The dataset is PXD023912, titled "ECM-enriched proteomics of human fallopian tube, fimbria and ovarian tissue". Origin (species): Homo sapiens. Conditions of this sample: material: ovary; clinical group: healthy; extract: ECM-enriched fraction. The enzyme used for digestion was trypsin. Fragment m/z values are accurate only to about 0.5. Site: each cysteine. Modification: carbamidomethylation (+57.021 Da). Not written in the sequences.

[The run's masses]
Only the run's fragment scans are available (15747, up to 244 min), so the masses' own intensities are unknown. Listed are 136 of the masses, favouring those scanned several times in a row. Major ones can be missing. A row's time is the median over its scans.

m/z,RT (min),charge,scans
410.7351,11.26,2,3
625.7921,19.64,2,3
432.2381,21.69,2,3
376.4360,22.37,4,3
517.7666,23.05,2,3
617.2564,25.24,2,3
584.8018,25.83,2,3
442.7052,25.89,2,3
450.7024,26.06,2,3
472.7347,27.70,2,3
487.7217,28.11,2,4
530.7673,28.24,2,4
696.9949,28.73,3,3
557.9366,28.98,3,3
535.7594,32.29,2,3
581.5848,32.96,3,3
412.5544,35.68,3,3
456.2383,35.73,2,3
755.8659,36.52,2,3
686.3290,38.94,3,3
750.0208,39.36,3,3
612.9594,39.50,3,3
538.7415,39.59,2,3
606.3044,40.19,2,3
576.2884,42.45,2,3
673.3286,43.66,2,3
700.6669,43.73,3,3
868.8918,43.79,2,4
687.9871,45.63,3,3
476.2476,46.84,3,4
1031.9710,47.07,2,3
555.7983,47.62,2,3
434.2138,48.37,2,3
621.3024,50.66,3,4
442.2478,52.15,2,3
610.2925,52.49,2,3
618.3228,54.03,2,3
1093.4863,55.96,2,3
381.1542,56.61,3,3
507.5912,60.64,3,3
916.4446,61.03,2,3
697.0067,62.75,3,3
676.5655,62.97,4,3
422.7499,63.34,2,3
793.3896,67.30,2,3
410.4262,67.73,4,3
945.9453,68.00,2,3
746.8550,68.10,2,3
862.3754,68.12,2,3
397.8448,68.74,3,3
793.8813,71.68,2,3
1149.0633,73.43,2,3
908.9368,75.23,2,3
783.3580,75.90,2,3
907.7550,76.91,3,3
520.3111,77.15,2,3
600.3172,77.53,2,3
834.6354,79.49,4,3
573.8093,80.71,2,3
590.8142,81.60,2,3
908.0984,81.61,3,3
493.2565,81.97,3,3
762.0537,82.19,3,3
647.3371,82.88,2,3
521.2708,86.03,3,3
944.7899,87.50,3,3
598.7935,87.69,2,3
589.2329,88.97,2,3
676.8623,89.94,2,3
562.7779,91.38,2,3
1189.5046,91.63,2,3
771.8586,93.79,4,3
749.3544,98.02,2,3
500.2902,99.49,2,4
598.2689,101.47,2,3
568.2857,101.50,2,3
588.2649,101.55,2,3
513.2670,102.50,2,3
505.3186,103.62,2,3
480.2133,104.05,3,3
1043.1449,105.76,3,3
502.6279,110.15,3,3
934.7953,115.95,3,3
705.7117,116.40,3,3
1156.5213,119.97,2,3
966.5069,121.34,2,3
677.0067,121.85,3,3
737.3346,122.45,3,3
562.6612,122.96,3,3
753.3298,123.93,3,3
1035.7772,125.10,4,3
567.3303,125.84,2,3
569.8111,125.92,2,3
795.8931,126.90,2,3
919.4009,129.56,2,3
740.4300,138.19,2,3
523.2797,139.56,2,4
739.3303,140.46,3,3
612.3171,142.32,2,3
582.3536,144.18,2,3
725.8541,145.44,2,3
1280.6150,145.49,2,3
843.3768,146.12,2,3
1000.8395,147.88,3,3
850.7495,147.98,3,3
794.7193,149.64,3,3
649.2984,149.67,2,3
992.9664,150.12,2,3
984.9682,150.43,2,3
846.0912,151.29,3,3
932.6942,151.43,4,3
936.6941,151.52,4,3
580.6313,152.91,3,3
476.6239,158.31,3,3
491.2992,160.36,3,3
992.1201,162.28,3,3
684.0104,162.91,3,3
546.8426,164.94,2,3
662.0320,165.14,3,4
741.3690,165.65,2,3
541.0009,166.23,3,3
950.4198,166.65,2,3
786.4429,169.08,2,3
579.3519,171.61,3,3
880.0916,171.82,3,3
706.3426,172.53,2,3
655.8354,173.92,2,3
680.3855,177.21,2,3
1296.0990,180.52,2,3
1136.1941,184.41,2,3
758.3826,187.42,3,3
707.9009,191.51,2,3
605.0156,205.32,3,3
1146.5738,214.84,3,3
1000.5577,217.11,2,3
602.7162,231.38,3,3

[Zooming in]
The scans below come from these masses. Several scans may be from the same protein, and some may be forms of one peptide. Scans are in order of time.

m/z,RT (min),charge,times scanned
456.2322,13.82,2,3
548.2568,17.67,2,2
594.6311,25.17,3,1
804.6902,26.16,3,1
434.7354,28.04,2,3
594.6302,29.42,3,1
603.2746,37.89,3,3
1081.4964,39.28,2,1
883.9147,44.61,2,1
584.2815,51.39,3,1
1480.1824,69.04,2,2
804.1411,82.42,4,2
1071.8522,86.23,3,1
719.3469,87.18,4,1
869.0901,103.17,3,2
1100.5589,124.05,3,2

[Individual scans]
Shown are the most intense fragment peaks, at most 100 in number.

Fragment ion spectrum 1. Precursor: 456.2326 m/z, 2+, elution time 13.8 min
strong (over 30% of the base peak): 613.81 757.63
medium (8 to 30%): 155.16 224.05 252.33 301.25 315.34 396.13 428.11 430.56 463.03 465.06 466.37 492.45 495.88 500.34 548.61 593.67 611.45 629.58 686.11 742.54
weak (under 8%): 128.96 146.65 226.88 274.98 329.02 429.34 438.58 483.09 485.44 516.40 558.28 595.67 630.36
Peptide matches:
1. GPAGP(+15.99)SGPAGK: 0.90
Peak annotations:
ion	m/z
y1-H2O	128.96
b2	155.16
y3	274.98
y7++	315.34
b5	396.13
b6-H2O	465.06
b6	483.09
y6	516.40
y8	686.11
y9	757.63

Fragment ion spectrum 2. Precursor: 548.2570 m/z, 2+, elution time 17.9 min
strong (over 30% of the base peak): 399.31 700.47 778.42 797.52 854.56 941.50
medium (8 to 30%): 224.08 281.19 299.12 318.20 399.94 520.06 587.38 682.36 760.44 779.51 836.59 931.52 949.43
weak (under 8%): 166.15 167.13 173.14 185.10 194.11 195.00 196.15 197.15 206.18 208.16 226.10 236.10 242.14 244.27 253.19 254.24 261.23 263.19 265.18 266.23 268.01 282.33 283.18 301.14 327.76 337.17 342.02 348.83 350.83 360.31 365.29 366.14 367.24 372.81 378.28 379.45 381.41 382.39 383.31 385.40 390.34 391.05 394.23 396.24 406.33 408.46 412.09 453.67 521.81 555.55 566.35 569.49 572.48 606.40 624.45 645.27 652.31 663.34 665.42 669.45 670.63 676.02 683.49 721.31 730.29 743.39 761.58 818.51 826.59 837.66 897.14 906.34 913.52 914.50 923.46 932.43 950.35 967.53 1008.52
Peptide matches: no confident match

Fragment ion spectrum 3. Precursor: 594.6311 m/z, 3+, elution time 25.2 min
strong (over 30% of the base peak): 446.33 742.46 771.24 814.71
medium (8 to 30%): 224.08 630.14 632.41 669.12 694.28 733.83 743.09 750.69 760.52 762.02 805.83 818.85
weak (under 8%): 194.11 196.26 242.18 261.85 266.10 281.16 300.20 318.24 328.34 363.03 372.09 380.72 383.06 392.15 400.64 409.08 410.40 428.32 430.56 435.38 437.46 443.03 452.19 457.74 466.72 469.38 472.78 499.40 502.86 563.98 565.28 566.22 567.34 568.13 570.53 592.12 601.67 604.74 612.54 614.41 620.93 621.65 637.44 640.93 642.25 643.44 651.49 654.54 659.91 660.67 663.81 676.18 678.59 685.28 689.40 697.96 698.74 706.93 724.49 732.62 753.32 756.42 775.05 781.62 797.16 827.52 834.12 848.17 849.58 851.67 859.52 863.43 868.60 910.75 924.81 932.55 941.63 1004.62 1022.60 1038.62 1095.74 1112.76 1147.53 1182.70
Peptide matches:
1. GPSGPQGIRGDKGEP(+15.99)GEK: 0.70
Peak annotations:
ion	m/z
b3-H2O or y4++	224.08
y4-H2O	428.32
y4	446.33
y9++	466.72
y11++	601.67
y12++	630.14
y6	632.41
b14++	669.12
y13++ or b8	694.28
y14-H2O++ or y14-NH3++	733.83
y14++	742.46
y7	760.52
y15-H2O++	762.02
y15++	771.24
y16-H2O++ or y16-NH3++	805.83
y16++	814.71
b17++	818.85
y9	932.55

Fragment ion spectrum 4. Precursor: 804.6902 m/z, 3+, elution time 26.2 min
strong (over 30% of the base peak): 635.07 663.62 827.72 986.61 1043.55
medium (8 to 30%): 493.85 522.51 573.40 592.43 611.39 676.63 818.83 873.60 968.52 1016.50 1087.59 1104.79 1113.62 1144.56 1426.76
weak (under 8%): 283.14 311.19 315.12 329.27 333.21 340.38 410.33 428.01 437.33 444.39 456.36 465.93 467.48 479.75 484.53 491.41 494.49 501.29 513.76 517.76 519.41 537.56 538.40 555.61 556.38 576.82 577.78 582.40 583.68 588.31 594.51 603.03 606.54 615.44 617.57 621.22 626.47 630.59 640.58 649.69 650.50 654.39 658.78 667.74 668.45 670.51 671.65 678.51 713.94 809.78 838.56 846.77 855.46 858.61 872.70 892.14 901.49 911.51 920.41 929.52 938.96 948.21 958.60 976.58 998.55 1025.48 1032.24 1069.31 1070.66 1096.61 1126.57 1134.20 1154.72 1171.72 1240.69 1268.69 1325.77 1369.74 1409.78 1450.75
Peptide matches:
1. GESGNKGEP(+15.99)GSAGPQGP(+15.99)P(+15.99)GPSGEEGK: 0.60
2. GESGNKGEP(+15.99)GSAGPQGP(+15.99)PGP(+15.99)SGEEGK: 0.10
Too few site-determining ions to place the modification firmly.
Peak annotations, assuming the first:
ion	m/z
y10++	493.85
y5	519.41
y11++	522.51
b6-NH3	556.38
b6	573.40
y6	606.54
y13++	635.07
y14++	663.62
b15-H2O++	676.63
y18++	827.72
y9	873.60
a10	901.49
b10	929.52
y10-H2O	968.52
y10	986.61
b11-H2O	998.55
b11	1016.50
y11	1043.55
b12	1087.59
y24-H2O++ or b24++	1104.79
y24++	1113.62
b13-H2O	1126.57
b13	1144.56
y13	1268.69
y14	1325.77
b15	1369.74
b16	1426.76

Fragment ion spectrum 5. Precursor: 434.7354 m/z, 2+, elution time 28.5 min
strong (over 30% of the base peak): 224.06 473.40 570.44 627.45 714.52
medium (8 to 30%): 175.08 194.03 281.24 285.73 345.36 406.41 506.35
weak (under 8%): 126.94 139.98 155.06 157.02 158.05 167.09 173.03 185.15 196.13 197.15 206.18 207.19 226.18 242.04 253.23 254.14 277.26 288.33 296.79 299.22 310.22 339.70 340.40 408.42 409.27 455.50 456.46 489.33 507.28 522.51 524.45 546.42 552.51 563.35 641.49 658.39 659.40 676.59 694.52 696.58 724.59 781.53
Peptide matches:
1. GPSGPQGIR: 0.99
Peak annotations:
ion	m/z
b2	155.06
y1	175.08
b3-H2O	224.06
b4-H2O	281.24
y5++	285.73
y2	288.33
b4	299.22
y3	345.36
y8++	406.41
y4	473.40
b6-H2O	506.35
b6	524.45
y5	570.44
y6	627.45
b8	694.52
y7-H2O	696.58
y7	714.52

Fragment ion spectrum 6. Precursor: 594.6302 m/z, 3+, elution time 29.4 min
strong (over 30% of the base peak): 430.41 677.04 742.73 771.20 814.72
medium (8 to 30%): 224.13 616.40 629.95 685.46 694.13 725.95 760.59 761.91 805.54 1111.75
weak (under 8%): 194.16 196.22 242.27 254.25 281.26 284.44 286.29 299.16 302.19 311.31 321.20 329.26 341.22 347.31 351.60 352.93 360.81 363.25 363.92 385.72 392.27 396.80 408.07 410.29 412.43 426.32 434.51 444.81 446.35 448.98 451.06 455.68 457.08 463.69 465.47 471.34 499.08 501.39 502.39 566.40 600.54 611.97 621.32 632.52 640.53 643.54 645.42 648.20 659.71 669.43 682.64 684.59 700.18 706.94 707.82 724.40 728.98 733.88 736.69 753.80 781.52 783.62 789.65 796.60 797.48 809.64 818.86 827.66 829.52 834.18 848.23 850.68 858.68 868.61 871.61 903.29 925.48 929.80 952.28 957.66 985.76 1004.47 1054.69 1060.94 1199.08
Peptide matches: no peptide assigned

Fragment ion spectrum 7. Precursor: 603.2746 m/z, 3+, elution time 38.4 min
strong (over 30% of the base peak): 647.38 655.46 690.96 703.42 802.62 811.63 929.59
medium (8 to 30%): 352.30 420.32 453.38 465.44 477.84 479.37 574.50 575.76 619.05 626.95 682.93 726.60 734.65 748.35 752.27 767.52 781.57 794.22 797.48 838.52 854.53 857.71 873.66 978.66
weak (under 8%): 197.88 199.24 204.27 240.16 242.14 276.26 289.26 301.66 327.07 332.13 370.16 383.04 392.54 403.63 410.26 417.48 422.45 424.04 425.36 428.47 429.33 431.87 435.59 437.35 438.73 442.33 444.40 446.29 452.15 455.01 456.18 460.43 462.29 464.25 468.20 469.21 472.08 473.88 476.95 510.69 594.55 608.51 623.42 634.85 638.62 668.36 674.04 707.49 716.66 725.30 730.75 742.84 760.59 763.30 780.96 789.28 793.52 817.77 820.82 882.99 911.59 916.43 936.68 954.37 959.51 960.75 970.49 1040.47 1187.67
Peptide matches:
1. GEPGSAGPQGPP(+15.99)GPSGEEGK: 0.70
Peak annotations:
ion	m/z
y2	204.27
y7++	352.30
b5	428.47
y4-H2O	444.40
y4	462.29
y13++	626.95
y14++	655.46
y15++	690.96
y7	703.42
y16++	734.65
y8	760.59
b9	781.57
b18-H2O++	794.22
y18-H2O++ or b18++	802.62
y18++	811.63
b10	838.52
y9	873.66
y10	970.49

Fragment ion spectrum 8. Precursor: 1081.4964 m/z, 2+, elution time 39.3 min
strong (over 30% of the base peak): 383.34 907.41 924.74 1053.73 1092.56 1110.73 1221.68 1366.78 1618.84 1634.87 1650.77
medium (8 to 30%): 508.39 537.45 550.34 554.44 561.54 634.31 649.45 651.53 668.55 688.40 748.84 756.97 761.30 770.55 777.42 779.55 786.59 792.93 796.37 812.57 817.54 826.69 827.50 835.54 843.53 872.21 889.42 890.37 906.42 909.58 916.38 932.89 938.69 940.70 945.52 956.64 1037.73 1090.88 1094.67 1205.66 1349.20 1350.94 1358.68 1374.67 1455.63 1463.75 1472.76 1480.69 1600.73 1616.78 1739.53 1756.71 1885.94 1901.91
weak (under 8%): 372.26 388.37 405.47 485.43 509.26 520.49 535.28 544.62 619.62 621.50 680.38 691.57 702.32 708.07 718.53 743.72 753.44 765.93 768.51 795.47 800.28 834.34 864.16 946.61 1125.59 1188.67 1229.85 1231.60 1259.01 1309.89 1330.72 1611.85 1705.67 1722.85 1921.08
Peptide matches: unassigned

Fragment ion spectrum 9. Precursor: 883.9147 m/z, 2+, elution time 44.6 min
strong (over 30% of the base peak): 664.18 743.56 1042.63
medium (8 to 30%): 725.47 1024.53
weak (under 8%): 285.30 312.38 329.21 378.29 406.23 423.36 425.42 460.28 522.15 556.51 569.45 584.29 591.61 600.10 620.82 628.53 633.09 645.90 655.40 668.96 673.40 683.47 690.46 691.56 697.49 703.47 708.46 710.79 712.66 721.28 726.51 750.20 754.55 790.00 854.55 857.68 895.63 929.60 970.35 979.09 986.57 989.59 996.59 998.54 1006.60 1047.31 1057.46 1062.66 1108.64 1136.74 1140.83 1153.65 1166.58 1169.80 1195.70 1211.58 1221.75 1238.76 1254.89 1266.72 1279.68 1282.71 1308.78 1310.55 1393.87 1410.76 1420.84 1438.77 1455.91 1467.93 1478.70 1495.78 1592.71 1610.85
Peptide matches:
1. GPNGDAGRP(+15.99)GEP(+15.99)GLMGPR: 0.90
Peak annotations:
ion	m/z
y12++	628.53
y13++	664.18
b8-NH3	708.46
b8	725.47
y7	743.56
y15++	750.20
y8-H2O	854.55
b10	895.63
y9	929.60
a11	996.59
b11-H2O	1006.60
b11	1024.53
y10	1042.63
y12-NH3	1238.76
a14	1279.68
a15	1410.76
b15-H2O	1420.84
b15	1438.77
b16	1495.78

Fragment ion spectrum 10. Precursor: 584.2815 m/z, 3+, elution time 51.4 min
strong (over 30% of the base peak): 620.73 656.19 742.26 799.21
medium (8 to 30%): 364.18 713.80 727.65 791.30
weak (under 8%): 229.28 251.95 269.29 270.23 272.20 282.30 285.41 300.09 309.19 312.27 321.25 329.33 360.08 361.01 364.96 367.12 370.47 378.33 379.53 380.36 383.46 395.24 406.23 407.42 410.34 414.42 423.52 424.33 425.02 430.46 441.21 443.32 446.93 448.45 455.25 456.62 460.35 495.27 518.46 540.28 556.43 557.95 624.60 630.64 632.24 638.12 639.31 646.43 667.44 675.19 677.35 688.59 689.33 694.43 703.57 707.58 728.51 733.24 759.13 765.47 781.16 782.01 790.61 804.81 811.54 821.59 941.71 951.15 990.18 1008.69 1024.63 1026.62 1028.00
Against scan 9, the neutral mass is about 15.99 Da lighter. Recurring here: that scan's b11. Moved by the same mass, divided by the ion's charge: scan 9's y7 to 727.65, y10 to 1026.62, y12++ to 620.73, y13++ to 656.19, y15++ to 742.26.
Peptide matches:
1. GPNGDAGRP(+15.99)GEPGLMGPR: 0.70
Peak annotations:
ion	m/z
b3	269.29
b4-NH3	309.19
y3	329.33
y7++	364.18
b5-NH3	424.33
b5	441.21
y4	460.35
y12++	620.73
y6	630.64
y13++	656.19
y14++	713.80
y7	727.65
y7 isotope	728.51
y15++	742.26
y16++	799.21
b11	1024.63
y10	1026.62

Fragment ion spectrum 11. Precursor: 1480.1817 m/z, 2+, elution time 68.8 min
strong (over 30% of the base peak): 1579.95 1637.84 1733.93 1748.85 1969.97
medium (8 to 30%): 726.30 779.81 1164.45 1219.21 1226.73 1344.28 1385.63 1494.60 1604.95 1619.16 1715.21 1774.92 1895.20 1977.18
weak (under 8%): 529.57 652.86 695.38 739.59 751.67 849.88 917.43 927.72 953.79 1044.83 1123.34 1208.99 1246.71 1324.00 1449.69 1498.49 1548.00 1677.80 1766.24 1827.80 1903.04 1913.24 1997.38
Peptide matches:
1. GPP(+15.99)GAAGAP(+15.99)GPQGFQGPAGEP(+15.99)GEP(+15.99)GQTGPAGAR: 0.30
Peak annotations:
ion	m/z
y8-H2O	739.59
y10	927.72
y13	1226.73
b18	1548.00
b19	1604.95
y18	1637.84
b20	1733.93
y19-NH3	1748.85
y21	1969.97

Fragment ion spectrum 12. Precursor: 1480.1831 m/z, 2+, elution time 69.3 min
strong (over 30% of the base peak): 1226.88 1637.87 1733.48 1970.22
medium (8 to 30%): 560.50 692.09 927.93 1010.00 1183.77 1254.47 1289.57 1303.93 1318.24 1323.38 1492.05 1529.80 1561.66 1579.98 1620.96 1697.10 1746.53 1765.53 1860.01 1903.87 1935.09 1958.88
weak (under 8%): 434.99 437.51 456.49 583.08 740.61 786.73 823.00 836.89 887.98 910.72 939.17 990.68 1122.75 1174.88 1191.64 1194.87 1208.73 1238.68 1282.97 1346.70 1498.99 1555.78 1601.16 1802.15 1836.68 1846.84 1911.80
Peptide matches:
1. GPP(+15.99)GAAGAP(+15.99)GPQGFQGPAGEP(+15.99)GEP(+15.99)GQTGPAGAR: 0.30
Peak annotations:
ion	m/z
y8-NH3	740.61
y10-NH3	910.72
b12	990.68
b14	1194.87
y13-H2O	1208.73
y13	1226.88
y28++	1282.97
y29++	1318.24
y30++	1346.70
b18-H2O	1529.80
y18-NH3	1620.96
y18	1637.87
b21	1846.84
b22	1903.87
y21	1970.22

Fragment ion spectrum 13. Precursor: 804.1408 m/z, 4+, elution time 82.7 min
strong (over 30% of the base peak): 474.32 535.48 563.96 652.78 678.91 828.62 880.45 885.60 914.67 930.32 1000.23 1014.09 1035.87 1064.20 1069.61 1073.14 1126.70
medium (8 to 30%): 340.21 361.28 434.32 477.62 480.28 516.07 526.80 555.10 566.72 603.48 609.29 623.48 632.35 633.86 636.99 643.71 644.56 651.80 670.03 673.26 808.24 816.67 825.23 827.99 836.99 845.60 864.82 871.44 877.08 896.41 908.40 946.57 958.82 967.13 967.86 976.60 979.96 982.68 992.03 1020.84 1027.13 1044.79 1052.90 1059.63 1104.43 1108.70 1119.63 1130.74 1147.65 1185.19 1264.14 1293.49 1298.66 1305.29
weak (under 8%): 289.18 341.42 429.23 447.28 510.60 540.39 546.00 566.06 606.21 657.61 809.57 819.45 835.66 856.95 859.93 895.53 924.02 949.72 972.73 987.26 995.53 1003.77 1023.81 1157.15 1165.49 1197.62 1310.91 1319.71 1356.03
Peptide matches:
1. GPSGPP(+15.99)GPDGNKGEP(+15.99)GVVGAVGTAGPSGPSGLP(+15.99)GER: 0.60
Peak annotations:
ion	m/z
y3	361.28
y4	474.32
y11++	535.48
y12++	563.96
b14++	632.35
y6	644.56
b18++	816.67
y8	828.62
b20++	880.45
y9	885.60
b21++	930.32
b22++	958.82
b23-H2O++	1000.23
b24-H2O++	1035.87
b24++	1044.79
b12-H2O	1059.63
b25-H2O++	1064.20
y11	1069.61
b25++	1073.14
y12-H2O	1108.70
y12	1126.70
y13	1197.62
y14	1298.66
b31-H2O++	1305.29

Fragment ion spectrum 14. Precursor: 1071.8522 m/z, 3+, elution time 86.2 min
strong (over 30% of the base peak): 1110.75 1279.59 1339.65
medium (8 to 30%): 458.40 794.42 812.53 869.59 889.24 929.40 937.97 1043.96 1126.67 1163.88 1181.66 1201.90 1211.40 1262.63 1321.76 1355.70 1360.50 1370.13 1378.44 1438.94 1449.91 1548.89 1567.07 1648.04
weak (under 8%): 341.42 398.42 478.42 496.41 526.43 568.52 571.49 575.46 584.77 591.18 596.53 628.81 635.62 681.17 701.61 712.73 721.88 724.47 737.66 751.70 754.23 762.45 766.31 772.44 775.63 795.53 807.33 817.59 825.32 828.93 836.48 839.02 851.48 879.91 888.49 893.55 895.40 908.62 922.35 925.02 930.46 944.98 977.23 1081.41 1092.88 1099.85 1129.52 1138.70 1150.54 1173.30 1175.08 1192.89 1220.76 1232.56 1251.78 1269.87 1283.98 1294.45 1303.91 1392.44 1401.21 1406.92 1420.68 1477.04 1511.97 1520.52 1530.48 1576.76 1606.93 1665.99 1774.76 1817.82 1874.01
Peptide matches:
1. GPSGP(+15.99)P(+15.99)GPDGNKGEP(+15.99)GVVGAVGTAGPSGPSGLPGER: 0.30
2. GPSGPP(+15.99)GP(+15.99)DGNKGEP(+15.99)GVVGAVGTAGPSGPSGLPGER: 0.20
3. GP(+15.99)SGPP(+15.99)GPDGNKGEP(+15.99)GVVGAVGTAGPSGPSGLPGER: 0.15
Too few site-determining ions to place the modification firmly.
Peak annotations, assuming the first:
ion	m/z
y4	458.40
y5	571.49
b9	794.42
y8	812.53
y9	869.59
b21++	937.97
y12	1110.75
b13	1150.54
y13	1181.66
b28++ or y27-H2O++	1201.90
b14-NH3	1262.63
b14	1279.59
y15-H2O	1321.76
y15	1339.65
y16	1438.94
b16	1449.91
b35++	1520.52
y34++	1530.48
b17	1548.89
y18	1567.07
b18	1648.04
y19	1665.99

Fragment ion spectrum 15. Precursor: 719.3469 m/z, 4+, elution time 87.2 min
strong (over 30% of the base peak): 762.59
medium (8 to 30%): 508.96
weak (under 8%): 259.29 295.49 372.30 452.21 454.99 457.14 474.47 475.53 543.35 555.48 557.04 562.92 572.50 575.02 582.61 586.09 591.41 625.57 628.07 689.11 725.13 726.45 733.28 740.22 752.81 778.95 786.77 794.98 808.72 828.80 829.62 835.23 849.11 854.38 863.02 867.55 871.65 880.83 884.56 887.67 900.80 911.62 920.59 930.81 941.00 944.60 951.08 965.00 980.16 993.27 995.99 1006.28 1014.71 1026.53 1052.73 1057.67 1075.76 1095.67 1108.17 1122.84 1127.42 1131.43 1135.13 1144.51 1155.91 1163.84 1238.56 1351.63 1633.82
Peptide matches:
1. GEQGPP(+15.99)GPP(+15.99)GFQGLP(+15.99)GPSGPAGEVGKP(+15.99)GER: 0.30
Peak annotations:
ion	m/z
b5-NH3	452.21
y4	474.47
y4 isotope	475.53
y16+++	508.96
y16++	762.59
y26+++	835.23
y27+++	854.38
y8	887.67
y19++	911.62
b13	1238.56
b14	1351.63

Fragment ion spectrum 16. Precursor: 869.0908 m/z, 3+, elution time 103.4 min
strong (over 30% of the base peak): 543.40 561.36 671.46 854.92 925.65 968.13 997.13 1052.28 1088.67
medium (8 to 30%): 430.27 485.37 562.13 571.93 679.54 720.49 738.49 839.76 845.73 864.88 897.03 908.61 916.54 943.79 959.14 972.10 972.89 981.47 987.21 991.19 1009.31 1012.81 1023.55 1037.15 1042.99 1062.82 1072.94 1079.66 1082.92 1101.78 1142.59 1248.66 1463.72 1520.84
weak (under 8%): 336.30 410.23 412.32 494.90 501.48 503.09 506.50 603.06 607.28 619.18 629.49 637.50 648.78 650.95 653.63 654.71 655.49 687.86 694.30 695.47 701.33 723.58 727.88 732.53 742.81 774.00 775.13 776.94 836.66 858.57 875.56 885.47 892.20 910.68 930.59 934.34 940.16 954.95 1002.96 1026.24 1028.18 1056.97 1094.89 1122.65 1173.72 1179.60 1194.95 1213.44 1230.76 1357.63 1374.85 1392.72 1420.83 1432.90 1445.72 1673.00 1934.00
Peptide matches:
1. GSDGSVGPVGPAGPIGSAGPP(+15.99)GFP(+15.99)GAP(+15.99)GP(+15.99)K: 0.65
2. GSDGSVGPVGPAGPIGSAGP(+15.99)PGFP(+15.99)GAP(+15.99)GP(+15.99)K: 0.05
Too few site-determining ions to place the modification firmly.
Peak annotations, assuming the first:
ion	m/z
y7++	336.30
y4-H2O	412.32
y4	430.27
y10++	494.90
y11++	543.40
y12++	571.93
y14++	650.95
y7	671.46
y15++	679.54
b17-H2O++	687.86
b18-H2O++	723.58
b18++	732.53
y9	875.56
b22-H2O++	885.47
y20++	897.03
y21-H2O++	916.54
y21++	925.65
b23-H2O++	959.14
b23++	968.13
b12	981.47
y23++	1023.55
y24-H2O++	1042.99
y24++	1052.28
b26-H2O++	1079.66
b26++	1088.67
y25++	1101.78
y12	1142.59
b15	1248.66
y15	1357.63
b17	1392.72
b18-H2O	1445.72
b18	1463.72
b19	1520.84

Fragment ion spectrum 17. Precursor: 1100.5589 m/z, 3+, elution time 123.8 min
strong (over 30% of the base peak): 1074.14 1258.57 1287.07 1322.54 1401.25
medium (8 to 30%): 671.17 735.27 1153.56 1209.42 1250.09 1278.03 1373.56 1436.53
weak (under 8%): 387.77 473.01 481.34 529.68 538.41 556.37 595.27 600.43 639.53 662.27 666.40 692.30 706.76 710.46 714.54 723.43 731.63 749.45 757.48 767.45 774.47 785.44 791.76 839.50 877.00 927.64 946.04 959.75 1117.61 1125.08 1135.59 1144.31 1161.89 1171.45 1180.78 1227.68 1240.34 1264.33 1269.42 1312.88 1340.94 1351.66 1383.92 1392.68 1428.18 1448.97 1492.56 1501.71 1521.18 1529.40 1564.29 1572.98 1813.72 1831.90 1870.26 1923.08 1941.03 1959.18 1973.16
Peptide matches:
1. GPSGEAGTAGPP(+15.99)GTP(+15.99)GPQGLLGAP(+15.99)GILGLP(+15.99)GSRGER: 0.70
Peak annotations:
ion	m/z
y7++	387.77
y9++	473.01
y13++	671.17
y15++	735.27
b10-H2O	767.45
y7	774.47
y16++	791.76
y22++	1074.14
y23++	1125.08
b14-H2O	1135.59
y25++	1209.42
y26-NH3++	1250.09
y26++	1258.57
y27-H2O++ or y27-NH3++	1278.03
y27++	1287.07
y28++	1322.54
y30++	1401.25
y31++	1436.53
y32++	1501.71
y34-H2O++	1564.29
b21	1831.90

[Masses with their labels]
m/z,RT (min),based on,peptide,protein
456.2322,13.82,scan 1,GPAGP(+15.99)SGPAGK,COL1A2
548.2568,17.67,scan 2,not assigned,-
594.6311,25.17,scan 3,GPSGPQGIRGDKGEP(+15.99)GEK (uncertain),"COL1A2, if the peptide is right"
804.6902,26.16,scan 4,GESGNKGEP(+15.99)GSAGPQGP(+15.99)P(+15.99)GPSGEEGK (uncertain),"COL1A2, if the peptide is right"
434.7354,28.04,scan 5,GPSGPQGIR,COL1A2
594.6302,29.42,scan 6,not assigned,-
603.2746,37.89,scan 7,GEPGSAGPQGPP(+15.99)GPSGEEGK (uncertain),"COL1A2, if the peptide is right"
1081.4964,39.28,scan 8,not assigned,-
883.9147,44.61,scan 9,GPNGDAGRP(+15.99)GEP(+15.99)GLMGPR,COL1A2
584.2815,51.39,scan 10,GPNGDAGRP(+15.99)GEPGLMGPR (uncertain),"COL1A2, if the peptide is right"
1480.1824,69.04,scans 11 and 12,GPP(+15.99)GAAGAP(+15.99)GPQGFQGPAGEP(+15.99)GEP(+15.99)GQTGPAGAR (only a guess),"COL1A2, if the peptide is right"
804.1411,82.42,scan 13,GPSGPP(+15.99)GPDGNKGEP(+15.99)GVVGAVGTAGPSGPSGLP(+15.99)GER (uncertain),"COL1A2, if the peptide is right"
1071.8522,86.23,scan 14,GPSGP(+15.99)P(+15.99)GPDGNKGEP(+15.99)GVVGAVGTAGPSGPSGLPGER (only a guess),"COL1A2, if the peptide is right"
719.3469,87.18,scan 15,GEQGPP(+15.99)GPP(+15.99)GFQGLP(+15.99)GPSGPAGEVGKP(+15.99)GER (only a guess),"COL1A2, if the peptide is right"
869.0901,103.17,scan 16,GSDGSVGPVGPAGPIGSAGPP(+15.99)GFP(+15.99)GAP(+15.99)GP(+15.99)K (uncertain),"COL1A2, if the peptide is right"
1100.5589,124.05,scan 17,GPSGEAGTAGPP(+15.99)GTP(+15.99)GPQGLLGAP(+15.99)GILGLP(+15.99)GSRGER (uncertain),"COL1A2, if the peptide is right"

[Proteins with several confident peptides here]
- Scans 1, 5 and 9: 3 peptides of Collagen alpha-2(I) chain (COL1A2, P08123). These scans cover residues 433-450, 997-1005 and 1054-1064 of its 1366 residues. Scans 3, 4, 7, 10, 11, 12, 13, 14, 15, 16 and 17 may belong here too.